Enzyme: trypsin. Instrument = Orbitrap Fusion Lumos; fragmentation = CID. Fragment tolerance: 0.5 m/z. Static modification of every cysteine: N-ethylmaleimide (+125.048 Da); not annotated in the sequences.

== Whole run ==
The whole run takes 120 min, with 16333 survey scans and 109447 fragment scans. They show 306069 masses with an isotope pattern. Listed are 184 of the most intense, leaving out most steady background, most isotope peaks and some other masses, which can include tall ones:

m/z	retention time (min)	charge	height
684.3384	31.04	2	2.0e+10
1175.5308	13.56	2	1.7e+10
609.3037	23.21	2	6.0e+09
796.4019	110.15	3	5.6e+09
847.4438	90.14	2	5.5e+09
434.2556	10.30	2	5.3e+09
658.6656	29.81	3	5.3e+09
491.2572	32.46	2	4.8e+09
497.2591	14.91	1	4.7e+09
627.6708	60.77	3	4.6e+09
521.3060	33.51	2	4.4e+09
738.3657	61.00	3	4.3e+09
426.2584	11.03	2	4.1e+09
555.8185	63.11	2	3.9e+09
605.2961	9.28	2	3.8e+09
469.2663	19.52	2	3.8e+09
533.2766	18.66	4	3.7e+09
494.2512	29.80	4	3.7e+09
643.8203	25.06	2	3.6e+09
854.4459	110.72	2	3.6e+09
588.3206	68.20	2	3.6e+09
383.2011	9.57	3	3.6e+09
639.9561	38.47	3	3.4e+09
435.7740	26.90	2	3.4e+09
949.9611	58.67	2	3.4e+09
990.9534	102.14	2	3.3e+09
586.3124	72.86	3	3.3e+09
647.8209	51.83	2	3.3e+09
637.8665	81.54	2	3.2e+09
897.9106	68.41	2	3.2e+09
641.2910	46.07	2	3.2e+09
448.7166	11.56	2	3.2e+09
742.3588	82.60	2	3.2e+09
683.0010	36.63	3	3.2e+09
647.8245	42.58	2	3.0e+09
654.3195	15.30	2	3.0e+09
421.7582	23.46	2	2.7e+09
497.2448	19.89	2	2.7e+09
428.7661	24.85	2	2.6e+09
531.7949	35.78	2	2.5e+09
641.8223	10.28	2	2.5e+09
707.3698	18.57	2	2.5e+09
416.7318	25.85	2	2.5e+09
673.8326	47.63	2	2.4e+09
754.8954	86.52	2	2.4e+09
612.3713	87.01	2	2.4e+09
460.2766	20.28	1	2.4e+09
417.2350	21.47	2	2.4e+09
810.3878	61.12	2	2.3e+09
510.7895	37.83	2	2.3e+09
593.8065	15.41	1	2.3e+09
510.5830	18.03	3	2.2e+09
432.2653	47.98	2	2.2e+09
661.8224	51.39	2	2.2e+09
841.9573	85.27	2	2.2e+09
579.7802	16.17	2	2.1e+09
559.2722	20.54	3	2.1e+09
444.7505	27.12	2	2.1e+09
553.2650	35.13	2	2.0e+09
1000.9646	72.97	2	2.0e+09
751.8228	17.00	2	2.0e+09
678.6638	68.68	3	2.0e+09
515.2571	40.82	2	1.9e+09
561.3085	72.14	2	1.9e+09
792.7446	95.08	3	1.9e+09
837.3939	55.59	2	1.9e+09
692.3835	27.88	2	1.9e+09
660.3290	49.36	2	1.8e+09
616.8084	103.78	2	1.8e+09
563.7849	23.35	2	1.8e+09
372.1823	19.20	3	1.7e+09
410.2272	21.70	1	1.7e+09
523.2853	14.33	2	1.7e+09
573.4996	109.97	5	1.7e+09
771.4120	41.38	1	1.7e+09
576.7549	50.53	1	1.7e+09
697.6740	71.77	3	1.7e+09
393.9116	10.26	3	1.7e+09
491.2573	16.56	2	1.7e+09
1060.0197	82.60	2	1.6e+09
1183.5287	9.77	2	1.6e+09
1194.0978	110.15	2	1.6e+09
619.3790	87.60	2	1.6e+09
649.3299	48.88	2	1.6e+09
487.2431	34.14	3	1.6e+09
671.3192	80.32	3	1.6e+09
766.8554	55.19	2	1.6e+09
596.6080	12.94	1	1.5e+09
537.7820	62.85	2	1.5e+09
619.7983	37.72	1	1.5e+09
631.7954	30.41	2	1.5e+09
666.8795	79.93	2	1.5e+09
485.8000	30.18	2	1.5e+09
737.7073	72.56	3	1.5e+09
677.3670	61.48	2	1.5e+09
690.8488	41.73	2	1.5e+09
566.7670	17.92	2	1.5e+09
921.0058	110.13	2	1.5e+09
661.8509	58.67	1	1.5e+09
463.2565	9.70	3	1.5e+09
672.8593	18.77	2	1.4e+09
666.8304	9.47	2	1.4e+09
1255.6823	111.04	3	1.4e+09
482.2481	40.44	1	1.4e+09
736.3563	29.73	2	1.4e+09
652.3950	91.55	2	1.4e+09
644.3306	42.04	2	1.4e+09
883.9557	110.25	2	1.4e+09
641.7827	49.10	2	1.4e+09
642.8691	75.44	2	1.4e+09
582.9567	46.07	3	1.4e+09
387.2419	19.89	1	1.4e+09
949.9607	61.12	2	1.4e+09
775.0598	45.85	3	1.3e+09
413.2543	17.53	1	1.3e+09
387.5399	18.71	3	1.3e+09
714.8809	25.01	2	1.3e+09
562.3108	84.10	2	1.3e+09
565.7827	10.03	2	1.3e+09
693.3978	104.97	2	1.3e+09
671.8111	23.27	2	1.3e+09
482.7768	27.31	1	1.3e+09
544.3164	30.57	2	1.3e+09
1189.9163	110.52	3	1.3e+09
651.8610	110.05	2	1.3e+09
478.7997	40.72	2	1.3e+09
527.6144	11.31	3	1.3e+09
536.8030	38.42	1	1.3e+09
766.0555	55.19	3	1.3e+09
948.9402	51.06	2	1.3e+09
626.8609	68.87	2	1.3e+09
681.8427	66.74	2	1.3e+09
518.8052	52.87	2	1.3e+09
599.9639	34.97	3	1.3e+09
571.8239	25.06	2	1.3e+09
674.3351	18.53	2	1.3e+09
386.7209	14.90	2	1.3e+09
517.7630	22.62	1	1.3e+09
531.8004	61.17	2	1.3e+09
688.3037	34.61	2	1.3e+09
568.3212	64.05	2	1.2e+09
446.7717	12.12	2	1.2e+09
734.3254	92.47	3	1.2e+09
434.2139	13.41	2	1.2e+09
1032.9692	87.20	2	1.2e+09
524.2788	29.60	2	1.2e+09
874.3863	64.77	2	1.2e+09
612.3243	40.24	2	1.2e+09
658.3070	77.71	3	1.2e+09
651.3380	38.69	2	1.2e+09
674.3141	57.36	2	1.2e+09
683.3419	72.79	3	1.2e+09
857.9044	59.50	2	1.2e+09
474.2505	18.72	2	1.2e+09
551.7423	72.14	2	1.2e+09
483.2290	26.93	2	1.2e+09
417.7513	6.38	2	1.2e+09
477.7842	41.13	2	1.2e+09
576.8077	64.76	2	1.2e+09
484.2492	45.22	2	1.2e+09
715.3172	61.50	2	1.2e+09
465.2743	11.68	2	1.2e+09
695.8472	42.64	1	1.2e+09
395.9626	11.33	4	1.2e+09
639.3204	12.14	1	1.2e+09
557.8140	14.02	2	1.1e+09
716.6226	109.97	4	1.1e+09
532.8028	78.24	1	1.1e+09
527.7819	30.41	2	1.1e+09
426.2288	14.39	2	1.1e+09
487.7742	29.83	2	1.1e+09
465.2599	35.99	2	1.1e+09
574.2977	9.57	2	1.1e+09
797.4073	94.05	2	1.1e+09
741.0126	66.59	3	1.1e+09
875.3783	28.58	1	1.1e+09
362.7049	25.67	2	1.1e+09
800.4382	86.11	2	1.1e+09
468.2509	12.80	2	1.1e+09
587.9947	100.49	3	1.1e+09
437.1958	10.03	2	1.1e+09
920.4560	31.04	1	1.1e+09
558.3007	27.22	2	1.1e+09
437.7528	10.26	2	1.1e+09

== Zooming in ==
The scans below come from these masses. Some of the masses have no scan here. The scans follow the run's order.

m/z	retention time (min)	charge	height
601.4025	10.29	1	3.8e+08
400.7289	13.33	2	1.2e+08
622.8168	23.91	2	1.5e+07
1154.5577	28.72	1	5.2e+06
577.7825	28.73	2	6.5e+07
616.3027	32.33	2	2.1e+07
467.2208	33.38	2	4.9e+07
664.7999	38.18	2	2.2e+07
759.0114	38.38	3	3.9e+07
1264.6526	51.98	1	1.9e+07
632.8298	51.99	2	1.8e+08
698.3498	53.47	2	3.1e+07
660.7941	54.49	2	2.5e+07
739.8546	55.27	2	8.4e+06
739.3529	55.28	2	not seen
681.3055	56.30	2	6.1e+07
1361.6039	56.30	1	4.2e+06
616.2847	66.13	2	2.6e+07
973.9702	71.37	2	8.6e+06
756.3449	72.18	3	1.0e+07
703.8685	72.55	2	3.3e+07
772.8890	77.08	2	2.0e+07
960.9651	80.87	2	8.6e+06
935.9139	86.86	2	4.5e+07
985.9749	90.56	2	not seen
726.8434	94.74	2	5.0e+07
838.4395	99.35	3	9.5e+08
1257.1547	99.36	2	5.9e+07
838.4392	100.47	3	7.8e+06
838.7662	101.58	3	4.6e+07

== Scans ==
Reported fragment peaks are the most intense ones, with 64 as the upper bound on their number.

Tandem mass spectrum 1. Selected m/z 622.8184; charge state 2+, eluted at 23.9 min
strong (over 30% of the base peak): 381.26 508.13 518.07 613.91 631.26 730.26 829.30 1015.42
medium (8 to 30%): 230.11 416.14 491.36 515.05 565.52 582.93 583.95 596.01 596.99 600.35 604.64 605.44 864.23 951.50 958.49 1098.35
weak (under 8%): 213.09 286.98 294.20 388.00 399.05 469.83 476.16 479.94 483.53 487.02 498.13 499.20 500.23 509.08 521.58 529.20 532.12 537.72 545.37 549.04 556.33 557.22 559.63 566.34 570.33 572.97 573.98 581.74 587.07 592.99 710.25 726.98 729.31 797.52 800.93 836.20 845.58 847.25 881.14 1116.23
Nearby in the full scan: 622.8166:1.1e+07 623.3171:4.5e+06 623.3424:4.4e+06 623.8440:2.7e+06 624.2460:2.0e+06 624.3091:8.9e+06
Top candidate: NDGEVVLHSFK, 99%
Fragment assignments: 213.09 [b2-NH3] | 230.11 [b2] | 286.98 [b3] | 294.20 [y2] | 381.26 [y3] | 388.00 [a4] | 399.05 [b4-NH3] | 416.14 [b4] | 498.13 [b5-NH3] | 508.13 [y9++] | 515.05 [b5] | 518.07 [y4] | 565.52 [y10++] | 596.01 [b6-H2O] | 596.99 [b6-NH3] | 613.91 [parent-H2O++] | 631.26 [y5] | 710.25 [b7-NH3] | 730.26 [y6] | 829.30 [y7] | 847.25 [b8-NH3] | 864.23 [b8] | 951.50 [b9] | 958.49 [y8] | 1015.42 [y9] | 1098.35 [b10]

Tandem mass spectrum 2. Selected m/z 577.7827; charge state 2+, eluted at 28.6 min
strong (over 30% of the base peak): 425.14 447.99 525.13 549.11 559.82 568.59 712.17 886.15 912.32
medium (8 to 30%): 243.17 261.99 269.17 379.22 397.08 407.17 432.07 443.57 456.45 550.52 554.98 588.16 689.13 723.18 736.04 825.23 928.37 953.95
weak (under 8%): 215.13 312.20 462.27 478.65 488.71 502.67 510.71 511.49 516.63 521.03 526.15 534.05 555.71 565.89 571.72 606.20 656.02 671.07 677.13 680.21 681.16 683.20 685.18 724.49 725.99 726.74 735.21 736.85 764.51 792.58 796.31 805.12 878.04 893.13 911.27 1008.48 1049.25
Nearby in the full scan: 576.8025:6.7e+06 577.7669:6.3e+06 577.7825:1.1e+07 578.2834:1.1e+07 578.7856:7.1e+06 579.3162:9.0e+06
Top candidate: ELSLYTGEDK, 99%
Fragment assignments: 215.13 [a2] | 243.17 [b2] | 261.99 [y2] | 425.14 [b4-H2O] | 447.99 [y4] | 456.45 [y8++] | 549.11 [y5] | 568.59 [parent-H2O++] | 588.16 [b5-H2O] | 606.20 [b5] | 712.17 [y6] | 825.23 [y7] | 912.32 [y8]

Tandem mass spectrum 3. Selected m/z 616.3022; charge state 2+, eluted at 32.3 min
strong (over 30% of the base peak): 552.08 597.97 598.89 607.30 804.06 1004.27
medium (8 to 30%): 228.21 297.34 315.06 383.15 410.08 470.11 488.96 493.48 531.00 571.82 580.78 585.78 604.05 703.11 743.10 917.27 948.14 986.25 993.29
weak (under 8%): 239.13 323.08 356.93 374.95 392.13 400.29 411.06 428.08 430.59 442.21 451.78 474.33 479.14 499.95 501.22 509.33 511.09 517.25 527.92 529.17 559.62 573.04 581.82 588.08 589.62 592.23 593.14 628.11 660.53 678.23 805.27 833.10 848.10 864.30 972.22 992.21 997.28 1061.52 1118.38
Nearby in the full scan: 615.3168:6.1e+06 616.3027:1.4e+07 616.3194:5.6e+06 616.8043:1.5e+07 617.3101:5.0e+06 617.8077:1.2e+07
Top candidate: INSITVDNCK, 99%
Fragment assignments: 228.21 [b2] | 315.06 [b3] | 356.93 [y2-H2O] | 374.95 [y2] | 410.08 [b4-H2O] | 428.08 [b4] | 488.96 [y3] | 511.09 [b5-H2O] | 529.17 [b5] | 559.62 [y9++] | 604.05 [y4] | 607.30 [parent-H2O++] | 628.11 [b6] | 703.11 [y5] | 743.10 [b7] | 804.06 [y6] | 917.27 [y7] | 986.25 [y8-H2O] | 1004.27 [y8] | 1118.38 [y9]

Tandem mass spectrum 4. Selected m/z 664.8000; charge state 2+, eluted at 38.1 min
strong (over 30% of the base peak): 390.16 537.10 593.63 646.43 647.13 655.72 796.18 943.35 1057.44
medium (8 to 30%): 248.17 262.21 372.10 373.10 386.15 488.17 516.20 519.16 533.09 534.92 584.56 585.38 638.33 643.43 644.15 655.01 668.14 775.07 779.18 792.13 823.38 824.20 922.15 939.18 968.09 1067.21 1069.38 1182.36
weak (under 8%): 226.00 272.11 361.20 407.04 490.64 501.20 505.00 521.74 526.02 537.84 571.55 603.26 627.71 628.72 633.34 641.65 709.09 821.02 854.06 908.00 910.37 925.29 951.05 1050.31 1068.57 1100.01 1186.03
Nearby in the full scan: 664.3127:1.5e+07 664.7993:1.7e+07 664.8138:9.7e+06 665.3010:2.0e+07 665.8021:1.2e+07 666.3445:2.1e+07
Top candidate: AAENFQMFQDK, 99%
Fragment assignments: 262.21 [y2] | 272.11 [b3] | 372.10 [y3-H2O] | 373.10 [y3-NH3] | 386.15 [b4] | 390.16 [y3] | 505.00 [a5] | 516.20 [b5-NH3] | 519.16 [y4-H2O] | 533.09 [b5] | 537.10 [y4] | 593.63 [y9++] | 644.15 [b6-NH3] | 655.72 [parent-H2O++] | 668.14 [y5] | 775.07 [b7-NH3] | 779.18 [y6-NH3] | 792.13 [b7] | 796.18 [y6] | 922.15 [b8-NH3] | 925.29 [y7-H2O] | 939.18 [b8] | 943.35 [y7] | 1050.31 [b9-NH3] | 1057.44 [y8] | 1067.21 [b9] | 1182.36 [b10]

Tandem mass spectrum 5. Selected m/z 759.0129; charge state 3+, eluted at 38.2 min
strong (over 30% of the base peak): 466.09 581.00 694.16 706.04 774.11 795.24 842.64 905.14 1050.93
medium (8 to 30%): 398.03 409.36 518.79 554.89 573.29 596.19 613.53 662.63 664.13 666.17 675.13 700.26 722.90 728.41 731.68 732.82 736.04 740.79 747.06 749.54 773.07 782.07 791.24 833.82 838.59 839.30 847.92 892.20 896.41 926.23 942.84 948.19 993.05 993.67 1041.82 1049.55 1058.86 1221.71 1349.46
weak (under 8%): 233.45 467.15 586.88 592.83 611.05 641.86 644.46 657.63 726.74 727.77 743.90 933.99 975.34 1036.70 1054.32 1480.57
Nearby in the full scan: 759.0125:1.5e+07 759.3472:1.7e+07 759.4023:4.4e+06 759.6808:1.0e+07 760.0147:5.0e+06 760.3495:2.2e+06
Top candidate: GTMTTVHGYTGDQMTLDGPHR, 99%
Fragment assignments: 233.45 [y4++] | 398.03 [y7++] | 466.09 [y4] | 467.15 [y4 isotope] | 581.00 [y5] | 611.05 [b12++] | 613.53 [y11++] | 662.63 [y18+++] | 664.13 [y12++] | 666.17 [b13-H2O++] | 675.13 [b13++] | 694.16 [y6] | 700.26 [a7 or y19-H2O+++] | 728.41 [b7] | 731.68 [b14-H2O++] | 740.79 [b14++] | 774.11 [y14++] | 791.24 [b15++] | 795.24 [y7] | 833.82 [y15-H2O++] | 842.64 [y15++] | 847.92 [b16++] | 892.20 [y16++] | 896.41 [b17-H2O++] | 905.14 [b17++] | 926.23 [y8] | 942.84 [y17++] | 948.19 [b9] | 993.67 [y18++] | 1041.82 [b20-H2O++] | 1050.93 [b20++] | 1054.32 [y9] | 1058.86 [y19++] | 1349.46 [b13] | 1480.57 [b14]

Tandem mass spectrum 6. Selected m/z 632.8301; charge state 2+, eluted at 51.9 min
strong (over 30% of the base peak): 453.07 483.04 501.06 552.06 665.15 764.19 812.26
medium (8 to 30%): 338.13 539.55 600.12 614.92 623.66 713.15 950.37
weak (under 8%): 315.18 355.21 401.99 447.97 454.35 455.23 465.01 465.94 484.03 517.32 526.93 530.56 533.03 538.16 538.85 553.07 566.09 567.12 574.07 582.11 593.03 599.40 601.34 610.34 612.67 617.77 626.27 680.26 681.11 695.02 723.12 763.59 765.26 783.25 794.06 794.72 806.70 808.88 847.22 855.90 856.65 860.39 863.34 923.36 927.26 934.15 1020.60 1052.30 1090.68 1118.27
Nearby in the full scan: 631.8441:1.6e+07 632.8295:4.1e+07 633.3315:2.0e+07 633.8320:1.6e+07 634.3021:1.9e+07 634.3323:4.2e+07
Top candidate: DAQSVVLVDYR, 99%
Fragment assignments: 338.13 [y2] | 401.99 [b4] | 453.07 [y3] | 483.04 [b5-H2O] | 501.06 [b5] | 539.55 [y9++] | 552.06 [y4] | 553.07 [y4 isotope] | 582.11 [b6-H2O] | 600.12 [b6] | 623.66 [parent-H2O++] | 665.15 [y5] | 713.15 [b7] | 764.19 [y6] | 765.26 [y6 isotope] | 812.26 [b8] | 863.34 [y7] | 927.26 [b9] | 950.37 [y8]

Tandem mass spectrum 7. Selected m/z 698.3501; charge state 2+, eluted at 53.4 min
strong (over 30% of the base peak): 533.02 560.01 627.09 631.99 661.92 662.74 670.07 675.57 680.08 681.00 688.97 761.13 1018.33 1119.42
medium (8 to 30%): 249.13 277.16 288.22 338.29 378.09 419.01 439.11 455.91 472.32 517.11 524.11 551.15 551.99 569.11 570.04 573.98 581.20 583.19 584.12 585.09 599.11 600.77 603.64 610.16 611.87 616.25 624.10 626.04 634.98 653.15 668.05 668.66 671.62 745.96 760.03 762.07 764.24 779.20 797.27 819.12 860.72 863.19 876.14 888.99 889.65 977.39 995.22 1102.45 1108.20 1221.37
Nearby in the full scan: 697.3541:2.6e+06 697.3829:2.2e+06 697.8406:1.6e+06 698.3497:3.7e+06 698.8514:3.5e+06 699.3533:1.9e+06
Top candidate: YLTEQEVNMLR, 99%
Fragment assignments: 249.13 [a2] | 277.16 [b2] | 288.22 [y2] | 378.09 [b3] | 419.01 [y3] | 533.02 [y4] | 560.01 [y9++] | 631.99 [y5] | 634.98 [b5] | 688.97 [parent-H2O++] | 761.13 [y6] | 762.07 [y6 isotope] | 764.24 [b6] | 863.19 [b7] | 977.39 [b8] | 1018.33 [y8] | 1108.20 [b9] | 1119.42 [y9] | 1221.37 [b10]

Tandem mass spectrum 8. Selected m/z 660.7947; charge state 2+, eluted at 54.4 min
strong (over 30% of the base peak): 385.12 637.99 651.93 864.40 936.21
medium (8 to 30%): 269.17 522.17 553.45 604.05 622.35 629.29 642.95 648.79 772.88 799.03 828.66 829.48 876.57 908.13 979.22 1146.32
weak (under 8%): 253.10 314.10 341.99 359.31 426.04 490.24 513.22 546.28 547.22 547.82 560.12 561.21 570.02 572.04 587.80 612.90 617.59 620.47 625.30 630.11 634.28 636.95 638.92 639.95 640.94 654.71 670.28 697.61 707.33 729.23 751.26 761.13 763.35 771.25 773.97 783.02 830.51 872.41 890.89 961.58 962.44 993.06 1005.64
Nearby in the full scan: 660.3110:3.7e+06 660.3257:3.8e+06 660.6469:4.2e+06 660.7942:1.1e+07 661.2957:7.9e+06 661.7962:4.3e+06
Top candidate: CLCNDHPIR, 99%
Fragment assignments: 314.10 [a2] | 341.99 [b2] | 385.12 [y3] | 490.24 [y7++] | 522.17 [y4] | 570.02 [b3] | 651.93 [parent-H2O++] | 751.26 [y6] | 799.03 [b5] | 936.21 [b6] | 979.22 [y7] | 1146.32 [b8]

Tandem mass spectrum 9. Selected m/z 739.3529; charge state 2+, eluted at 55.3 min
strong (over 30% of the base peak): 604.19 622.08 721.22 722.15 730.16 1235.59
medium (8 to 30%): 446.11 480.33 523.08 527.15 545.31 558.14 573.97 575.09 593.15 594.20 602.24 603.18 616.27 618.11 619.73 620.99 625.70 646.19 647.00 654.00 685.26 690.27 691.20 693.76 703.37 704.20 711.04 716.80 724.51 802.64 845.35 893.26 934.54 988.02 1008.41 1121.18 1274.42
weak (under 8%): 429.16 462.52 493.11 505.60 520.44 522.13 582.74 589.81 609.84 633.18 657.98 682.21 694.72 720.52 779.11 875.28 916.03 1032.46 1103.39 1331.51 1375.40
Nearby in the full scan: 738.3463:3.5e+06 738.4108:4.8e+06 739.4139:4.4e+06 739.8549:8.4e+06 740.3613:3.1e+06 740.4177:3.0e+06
Top candidate: IENCNYAVELGK, 65% / LENCNYAVELGK, 35%
Fragment assignments for the first candidate: 429.16 [y4-NH3] | 446.11 [y4] | 527.15 [y5-H2O] | 545.31 [y5] | 616.27 [y6] | 618.11 [y10++] | 682.21 [b5-NH3] | 730.16 [parent-H2O++] | 845.35 [b6-NH3] | 875.28 [y8-H2O] | 893.26 [y8] | 1032.46 [b8] | 1103.39 [y9-H2O] | 1235.59 [y10] | 1274.42 [b10] | 1331.51 [b11]

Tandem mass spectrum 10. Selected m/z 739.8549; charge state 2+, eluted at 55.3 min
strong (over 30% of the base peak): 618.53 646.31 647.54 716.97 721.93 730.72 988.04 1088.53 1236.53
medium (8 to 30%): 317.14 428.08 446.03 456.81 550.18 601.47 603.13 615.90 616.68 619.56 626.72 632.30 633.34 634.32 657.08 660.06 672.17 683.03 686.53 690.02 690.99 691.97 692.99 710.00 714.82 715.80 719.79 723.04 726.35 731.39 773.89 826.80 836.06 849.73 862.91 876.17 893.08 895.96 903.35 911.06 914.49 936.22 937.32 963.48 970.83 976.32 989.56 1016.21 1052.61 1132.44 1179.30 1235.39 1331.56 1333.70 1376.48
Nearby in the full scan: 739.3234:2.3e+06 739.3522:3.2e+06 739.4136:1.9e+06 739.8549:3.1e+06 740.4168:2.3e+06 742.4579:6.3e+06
Top candidate: IENCNYAVELGK picked at isotope +1, 50% / LENCNYAVELGK picked at isotope +1, 50%
Fragment assignments for the first candidate: 317.14 [y3] | 446.03 [y4] | 618.53 [y10++] | 683.03 [y11++] | 730.72 [parent-H2O++] | 1235.39 [y10] | 1331.56 [b11]

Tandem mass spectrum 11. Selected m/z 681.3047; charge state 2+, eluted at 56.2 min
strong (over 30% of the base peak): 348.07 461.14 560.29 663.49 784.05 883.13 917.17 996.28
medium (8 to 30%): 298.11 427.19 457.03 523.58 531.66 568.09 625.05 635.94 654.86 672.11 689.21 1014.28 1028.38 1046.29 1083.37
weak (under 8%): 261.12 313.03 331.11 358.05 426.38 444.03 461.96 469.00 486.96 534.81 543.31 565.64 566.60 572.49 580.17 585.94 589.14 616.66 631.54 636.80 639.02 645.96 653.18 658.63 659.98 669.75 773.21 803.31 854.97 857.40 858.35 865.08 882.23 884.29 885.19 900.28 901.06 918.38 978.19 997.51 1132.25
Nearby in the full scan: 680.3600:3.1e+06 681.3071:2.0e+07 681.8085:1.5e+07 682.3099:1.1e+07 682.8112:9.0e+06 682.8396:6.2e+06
Top candidate: EWECEVISNK, 99%
Fragment assignments: 261.12 [y2] | 298.11 [b2-H2O] | 331.11 [y3-NH3] | 348.07 [y3] | 427.19 [b3-H2O] | 444.03 [y4-NH3] | 461.14 [y4] | 461.96 [y4 isotope] | 523.58 [y8++] | 560.29 [y5] | 616.66 [y9++] | 672.11 [parent-H2O++] | 689.21 [y6] | 784.05 [b5-H2O] | 883.13 [b6-H2O] | 884.29 [b6-H2O isotope] | 900.28 [y7-NH3] | 917.17 [y7] | 996.28 [b7-H2O] | 1014.28 [b7] | 1028.38 [y8-H2O] | 1046.29 [y8] | 1083.37 [b8-H2O]

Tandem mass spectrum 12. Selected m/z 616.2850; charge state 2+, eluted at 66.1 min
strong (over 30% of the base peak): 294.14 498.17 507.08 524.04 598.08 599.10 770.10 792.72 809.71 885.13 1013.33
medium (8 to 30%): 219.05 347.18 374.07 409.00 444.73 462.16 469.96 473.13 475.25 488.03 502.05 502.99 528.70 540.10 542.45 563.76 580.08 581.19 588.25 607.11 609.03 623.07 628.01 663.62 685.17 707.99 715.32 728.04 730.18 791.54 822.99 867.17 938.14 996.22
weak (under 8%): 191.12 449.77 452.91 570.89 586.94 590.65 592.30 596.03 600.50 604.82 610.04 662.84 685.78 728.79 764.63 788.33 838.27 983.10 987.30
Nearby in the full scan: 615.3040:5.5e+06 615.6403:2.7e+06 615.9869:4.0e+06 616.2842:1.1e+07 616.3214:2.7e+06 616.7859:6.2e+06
Top candidate: FAQDFVDDFK, 99%
Fragment assignments: 191.12 [a2] | 219.05 [b2] | 294.14 [y2] | 347.18 [b3] | 409.00 [y3] | 462.16 [b4] | 507.08 [y8++] | 524.04 [y4] | 607.11 [parent-H2O++] | 609.03 [b5] | 623.07 [y5] | 707.99 [b6] | 770.10 [y6] | 822.99 [b7] | 867.17 [y7-H2O] | 885.13 [y7] | 938.14 [b8] | 996.22 [y8-NH3] | 1013.33 [y8]

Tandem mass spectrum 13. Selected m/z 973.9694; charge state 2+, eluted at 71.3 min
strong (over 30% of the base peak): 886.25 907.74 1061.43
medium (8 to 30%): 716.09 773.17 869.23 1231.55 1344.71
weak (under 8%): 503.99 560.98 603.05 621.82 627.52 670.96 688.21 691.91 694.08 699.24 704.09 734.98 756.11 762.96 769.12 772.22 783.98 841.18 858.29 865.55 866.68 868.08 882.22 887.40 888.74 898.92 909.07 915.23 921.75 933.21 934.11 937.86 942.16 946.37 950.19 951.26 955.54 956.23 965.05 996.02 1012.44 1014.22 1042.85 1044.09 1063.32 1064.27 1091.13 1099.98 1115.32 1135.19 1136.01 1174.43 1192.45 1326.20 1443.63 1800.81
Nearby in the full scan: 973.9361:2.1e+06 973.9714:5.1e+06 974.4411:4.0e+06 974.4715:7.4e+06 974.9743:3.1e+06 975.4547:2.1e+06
Top candidate: NPYEVLGIPSNASDDEVK, 99%
Fragment assignments: 503.99 [b4] | 603.05 [b5] | 688.21 [a6] | 691.91 [y6] | 699.24 [b6-NH3] | 716.09 [b6] | 756.11 [b7-NH3] | 773.17 [b7] | 858.29 [a8] | 869.23 [b8-NH3] | 886.25 [b8] | 887.40 [b8 isotope] | 907.74 [y17-H2O++] | 1061.43 [y10] | 1174.43 [y11] | 1231.55 [y12] | 1344.71 [y13] | 1443.63 [y14]

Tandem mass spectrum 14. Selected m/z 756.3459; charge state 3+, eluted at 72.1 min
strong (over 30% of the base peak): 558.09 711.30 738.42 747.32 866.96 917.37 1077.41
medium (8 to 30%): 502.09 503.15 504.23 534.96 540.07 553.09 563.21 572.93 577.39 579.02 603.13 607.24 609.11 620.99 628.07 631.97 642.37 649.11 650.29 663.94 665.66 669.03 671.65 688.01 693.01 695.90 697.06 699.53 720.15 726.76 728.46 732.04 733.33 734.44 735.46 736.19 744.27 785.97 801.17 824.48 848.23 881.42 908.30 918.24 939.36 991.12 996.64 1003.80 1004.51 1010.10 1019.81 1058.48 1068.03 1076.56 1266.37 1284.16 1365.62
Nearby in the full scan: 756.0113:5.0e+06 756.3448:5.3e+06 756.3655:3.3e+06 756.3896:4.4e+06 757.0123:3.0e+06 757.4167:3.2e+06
Top candidate: no reliable match

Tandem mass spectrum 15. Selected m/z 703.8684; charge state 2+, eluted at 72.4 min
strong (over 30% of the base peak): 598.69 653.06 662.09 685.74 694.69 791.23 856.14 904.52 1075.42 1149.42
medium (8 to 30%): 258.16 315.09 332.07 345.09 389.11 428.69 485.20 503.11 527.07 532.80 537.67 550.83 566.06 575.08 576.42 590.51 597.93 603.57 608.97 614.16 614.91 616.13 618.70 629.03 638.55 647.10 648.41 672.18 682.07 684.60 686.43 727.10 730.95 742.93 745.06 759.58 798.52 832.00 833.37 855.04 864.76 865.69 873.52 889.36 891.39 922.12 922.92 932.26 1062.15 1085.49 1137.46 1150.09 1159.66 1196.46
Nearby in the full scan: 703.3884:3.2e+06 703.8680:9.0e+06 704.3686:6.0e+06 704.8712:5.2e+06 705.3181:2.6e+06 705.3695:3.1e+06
Top candidate: AWSGTLEPVFATK, 99%
Fragment assignments: 345.09 [b3] | 503.11 [b5] | 575.08 [y11++] | 616.13 [b6] | 662.09 [y6] | 694.69 [parent-H2O++] | 727.10 [b7-H2O] | 745.06 [b7] | 791.23 [y7] | 904.52 [y8] | 1149.42 [y11]

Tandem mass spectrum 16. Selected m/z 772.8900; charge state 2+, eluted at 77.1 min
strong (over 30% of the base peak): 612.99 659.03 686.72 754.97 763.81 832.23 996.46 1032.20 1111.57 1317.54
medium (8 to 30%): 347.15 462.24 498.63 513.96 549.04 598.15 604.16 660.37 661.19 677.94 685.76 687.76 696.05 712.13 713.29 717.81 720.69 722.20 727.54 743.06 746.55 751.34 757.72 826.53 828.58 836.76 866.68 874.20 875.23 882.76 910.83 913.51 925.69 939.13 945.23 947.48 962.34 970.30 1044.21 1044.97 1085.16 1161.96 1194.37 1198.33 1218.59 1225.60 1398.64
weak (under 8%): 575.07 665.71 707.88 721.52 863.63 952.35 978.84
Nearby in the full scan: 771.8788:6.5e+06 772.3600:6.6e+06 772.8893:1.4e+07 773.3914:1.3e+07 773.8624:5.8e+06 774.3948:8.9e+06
Top candidate: VQVGESIGNFYGFK, 99%
Fragment assignments: 513.96 [y4] | 659.03 [y12++] | 661.19 [y5] | 713.29 [b7] | 763.81 [parent-H2O++] | 832.23 [y7] | 945.23 [y8] | 1032.20 [y9] | 1194.37 [b11] | 1218.59 [y11] | 1317.54 [y12] | 1398.64 [b13]

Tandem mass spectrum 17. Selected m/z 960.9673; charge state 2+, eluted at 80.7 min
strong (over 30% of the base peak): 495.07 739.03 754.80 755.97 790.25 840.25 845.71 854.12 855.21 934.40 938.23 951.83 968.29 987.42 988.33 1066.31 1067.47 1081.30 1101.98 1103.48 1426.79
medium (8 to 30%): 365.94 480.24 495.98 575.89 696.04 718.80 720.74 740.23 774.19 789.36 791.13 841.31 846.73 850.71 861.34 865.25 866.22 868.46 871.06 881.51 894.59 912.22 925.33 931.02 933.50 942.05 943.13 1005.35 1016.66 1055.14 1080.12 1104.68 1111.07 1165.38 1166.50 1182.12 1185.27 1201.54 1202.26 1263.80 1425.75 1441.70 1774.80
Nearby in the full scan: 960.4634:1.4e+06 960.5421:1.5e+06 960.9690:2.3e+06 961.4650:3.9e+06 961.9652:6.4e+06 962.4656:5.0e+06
Top candidate: CHEPYVIITSGDAVYK picked at isotope +1, 99%
Fragment assignments: 365.94 [b2] | 480.24 [y4] | 495.07 [b3] | 495.98 [b3 isotope] | 720.74 [b12++] | 739.03 [y7] | 740.23 [y7 isotope] | 754.80 [b5] | 840.25 [y8] | 841.31 [y8 isotope] | 854.12 [b6] | 855.21 [b6 isotope] | 1066.31 [y10] | 1080.12 [b8] | 1165.38 [y11] | 1425.75 [y13]

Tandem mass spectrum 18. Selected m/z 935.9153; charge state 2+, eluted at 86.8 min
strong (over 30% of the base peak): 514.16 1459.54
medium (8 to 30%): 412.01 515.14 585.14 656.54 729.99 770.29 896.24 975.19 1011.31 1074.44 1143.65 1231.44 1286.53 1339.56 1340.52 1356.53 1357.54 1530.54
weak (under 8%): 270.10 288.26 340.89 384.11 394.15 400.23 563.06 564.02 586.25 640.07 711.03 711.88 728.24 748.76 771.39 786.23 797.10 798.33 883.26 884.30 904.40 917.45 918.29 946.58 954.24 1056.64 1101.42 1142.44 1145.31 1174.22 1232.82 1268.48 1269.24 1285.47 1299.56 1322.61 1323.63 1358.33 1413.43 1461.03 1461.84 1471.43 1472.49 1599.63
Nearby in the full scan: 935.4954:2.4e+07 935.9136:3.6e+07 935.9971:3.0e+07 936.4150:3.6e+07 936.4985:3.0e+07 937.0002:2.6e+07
Top candidate: PGDAAPMGYDFWYQPR, 98%
Fragment assignments: 270.10 [b3] | 340.89 [b4] | 384.11 [a5] | 394.15 [b5-H2O] | 400.23 [y3] | 412.01 [b5] | 563.06 [y4] | 564.02 [y4 isotope] | 640.07 [b7] | 729.99 [y11++] | 896.24 [y6] | 975.19 [b10] | 1011.31 [y7] | 1231.44 [y9] | 1459.54 [y11] | 1471.43 [b13] | 1472.49 [b13 isotope] | 1530.54 [y12] | 1599.63 [b14]

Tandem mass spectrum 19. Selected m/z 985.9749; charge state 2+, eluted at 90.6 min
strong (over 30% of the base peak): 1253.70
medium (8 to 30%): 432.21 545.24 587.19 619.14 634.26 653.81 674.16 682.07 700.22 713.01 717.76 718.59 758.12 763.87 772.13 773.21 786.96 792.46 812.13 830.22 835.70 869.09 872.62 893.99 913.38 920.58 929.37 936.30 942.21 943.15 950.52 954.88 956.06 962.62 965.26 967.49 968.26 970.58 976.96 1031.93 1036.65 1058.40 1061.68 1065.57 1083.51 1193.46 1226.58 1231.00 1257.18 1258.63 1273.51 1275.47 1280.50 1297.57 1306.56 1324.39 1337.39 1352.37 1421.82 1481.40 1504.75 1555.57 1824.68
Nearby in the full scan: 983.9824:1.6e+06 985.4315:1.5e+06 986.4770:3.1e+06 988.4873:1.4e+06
Top candidate: YNNSADLQEYVEIGLSR, 90%
Fragment assignments: 432.21 [y4] | 545.24 [y5] | 653.81 [y11++] | 674.16 [y6] | 773.21 [y7] | 936.30 [y8] | 976.96 [parent-H2O++] | 1065.57 [y9] | 1193.46 [y10] | 1280.50 [b11-NH3] | 1297.57 [b11] | 1306.56 [y11] | 1421.82 [y12]

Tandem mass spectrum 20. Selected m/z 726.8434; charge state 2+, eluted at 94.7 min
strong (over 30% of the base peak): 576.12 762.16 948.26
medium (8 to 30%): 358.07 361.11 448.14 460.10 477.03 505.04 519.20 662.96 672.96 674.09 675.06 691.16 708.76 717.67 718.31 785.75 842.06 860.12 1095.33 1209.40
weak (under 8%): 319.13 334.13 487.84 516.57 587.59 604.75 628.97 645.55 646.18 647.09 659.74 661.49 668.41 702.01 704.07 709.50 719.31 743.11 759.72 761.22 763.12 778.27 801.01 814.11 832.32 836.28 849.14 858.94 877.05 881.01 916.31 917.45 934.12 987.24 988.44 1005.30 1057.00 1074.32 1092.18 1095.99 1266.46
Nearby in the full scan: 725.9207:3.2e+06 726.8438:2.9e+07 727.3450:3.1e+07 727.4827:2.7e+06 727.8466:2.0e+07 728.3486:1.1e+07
Top candidate: WGNFWSVGASWR, 99%
Fragment assignments: 358.07 [b3] | 361.11 [y2] | 448.14 [y3] | 477.03 [a4] | 505.04 [b4] | 519.20 [y4] | 576.12 [y5] | 662.96 [a5] | 672.96 [b5-H2O] | 674.09 [b5-NH3] | 675.06 [y6] | 691.16 [b5] | 717.67 [parent-H2O++] | 761.22 [b6-NH3] | 762.16 [y7] | 763.12 [y7 isotope] | 778.27 [b6] | 860.12 [b7-NH3] | 877.05 [b7] | 916.31 [b8-H2O] | 917.45 [b8-H2O isotope] | 934.12 [b8] | 948.26 [y8] | 987.24 [b9-H2O] | 1005.30 [b9] | 1074.32 [b10-H2O] | 1092.18 [b10] | 1095.33 [y9] | 1209.40 [y10] | 1266.46 [y11]

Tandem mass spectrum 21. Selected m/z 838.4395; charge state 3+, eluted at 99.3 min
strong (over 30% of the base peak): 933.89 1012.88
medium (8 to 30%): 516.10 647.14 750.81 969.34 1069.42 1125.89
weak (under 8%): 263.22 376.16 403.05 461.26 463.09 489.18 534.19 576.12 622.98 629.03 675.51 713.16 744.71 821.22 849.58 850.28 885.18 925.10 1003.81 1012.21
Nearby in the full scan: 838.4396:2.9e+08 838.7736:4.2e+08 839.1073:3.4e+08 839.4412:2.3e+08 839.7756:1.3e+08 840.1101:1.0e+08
Top candidate: YVIISAPAGNDLPTIVYNVNHDK, 90%
Fragment assignments: 376.16 [b3] | 489.18 [b4] | 647.14 [b6 or b13-H2O++] | 933.89 [y17++] | 969.34 [y18++ or b10-NH3] | 1012.88 [y19++] | 1069.42 [y20++] | 1125.89 [y21++]

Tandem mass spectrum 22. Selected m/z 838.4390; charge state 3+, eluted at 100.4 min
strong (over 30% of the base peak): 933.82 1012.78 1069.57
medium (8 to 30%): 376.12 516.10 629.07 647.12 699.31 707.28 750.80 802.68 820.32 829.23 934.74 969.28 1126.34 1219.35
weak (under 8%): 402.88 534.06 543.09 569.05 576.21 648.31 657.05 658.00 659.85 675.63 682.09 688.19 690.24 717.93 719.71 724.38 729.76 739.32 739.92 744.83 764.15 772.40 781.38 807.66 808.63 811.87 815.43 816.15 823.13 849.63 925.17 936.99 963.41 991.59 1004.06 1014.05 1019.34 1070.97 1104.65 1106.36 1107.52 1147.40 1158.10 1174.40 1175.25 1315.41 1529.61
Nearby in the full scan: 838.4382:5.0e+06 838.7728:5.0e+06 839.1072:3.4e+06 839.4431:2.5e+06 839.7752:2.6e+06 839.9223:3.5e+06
The same precursor as scan 21. The peaks in common include scan 21's b3, y17++, y19++ and y20++.
Top candidate: YVIISAPAGNDLPTIVYNVNHDK, 90%
Fragment assignments: 376.12 [b3] | 576.21 [b5] | 707.28 [y12++ or b14++] | 815.43 [b8] | 933.82 [y17++] | 969.28 [y18++ or b10-NH3] | 1012.78 [y19++] | 1069.57 [y20++] | 1126.34 [y21++ or b21++]

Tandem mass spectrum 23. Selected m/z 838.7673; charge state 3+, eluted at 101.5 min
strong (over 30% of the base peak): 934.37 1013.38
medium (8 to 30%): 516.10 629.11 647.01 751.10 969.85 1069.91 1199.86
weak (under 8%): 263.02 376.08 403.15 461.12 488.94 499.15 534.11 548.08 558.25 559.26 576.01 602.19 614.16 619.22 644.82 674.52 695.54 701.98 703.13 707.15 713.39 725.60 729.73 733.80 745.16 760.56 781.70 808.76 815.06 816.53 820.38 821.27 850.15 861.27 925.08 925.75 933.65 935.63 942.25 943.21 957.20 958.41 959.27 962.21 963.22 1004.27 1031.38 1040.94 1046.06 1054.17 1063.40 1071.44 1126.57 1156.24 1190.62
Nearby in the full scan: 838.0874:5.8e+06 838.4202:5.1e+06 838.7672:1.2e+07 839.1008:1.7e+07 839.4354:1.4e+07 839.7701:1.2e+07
Top candidate: YVIISAPAGNDLPTIVYNVN[Deamidated]HDK, 35% / YVIISAPAGNDLPTIVYN[Deamidated]VNHDK, 30% / YVIISAPAGN[Deamidated]DLPTIVYNVNHDK, 15% / something else, 20%
Fragment assignments for the first candidate: 376.08 [b3] | 461.12 [a4] | 488.94 [b4] | 629.11 [b6-H2O] | 647.01 [b6 or y18+++] | 751.10 [y21+++] | 934.37 [y17++] | 969.85 [y18++] | 1004.27 [y19-H2O++] | 1013.38 [y19++] | 1069.91 [y20++]

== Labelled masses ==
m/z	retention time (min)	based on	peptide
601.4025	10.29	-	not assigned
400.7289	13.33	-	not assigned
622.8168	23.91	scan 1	NDGEVVLHSFK
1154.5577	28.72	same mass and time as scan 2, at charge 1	ELSLYTGEDK
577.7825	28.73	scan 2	ELSLYTGEDK
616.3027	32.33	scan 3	INSITVDNCK
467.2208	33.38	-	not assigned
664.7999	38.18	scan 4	AAENFQMFQDK
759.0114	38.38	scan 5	GTMTTVHGYTGDQMTLDGPHR
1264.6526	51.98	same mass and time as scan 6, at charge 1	DAQSVVLVDYR
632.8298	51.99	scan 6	DAQSVVLVDYR
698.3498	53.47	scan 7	YLTEQEVNMLR
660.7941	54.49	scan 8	CLCNDHPIR
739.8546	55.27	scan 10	IENCNYAVELGK picked at isotope +1 (I or L uncertain)
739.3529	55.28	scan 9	IENCNYAVELGK (I or L uncertain)
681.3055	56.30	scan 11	EWECEVISNK
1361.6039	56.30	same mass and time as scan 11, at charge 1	EWECEVISNK
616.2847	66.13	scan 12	FAQDFVDDFK
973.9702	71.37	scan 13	NPYEVLGIPSNASDDEVK
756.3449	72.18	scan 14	not assigned
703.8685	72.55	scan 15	AWSGTLEPVFATK
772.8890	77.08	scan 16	VQVGESIGNFYGFK
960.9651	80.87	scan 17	CHEPYVIITSGDAVYK picked at isotope +1
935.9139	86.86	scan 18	PGDAAPMGYDFWYQPR
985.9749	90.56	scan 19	YNNSADLQEYVEIGLSR
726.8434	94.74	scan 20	WGNFWSVGASWR
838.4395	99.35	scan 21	YVIISAPAGNDLPTIVYNVNHDK
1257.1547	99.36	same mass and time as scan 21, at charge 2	YVIISAPAGNDLPTIVYNVNHDK
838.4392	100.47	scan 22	YVIISAPAGNDLPTIVYNVNHDK
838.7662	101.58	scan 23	YVIISAPAGNDLPTIVYNVN[Deamidated]HDK (only a guess)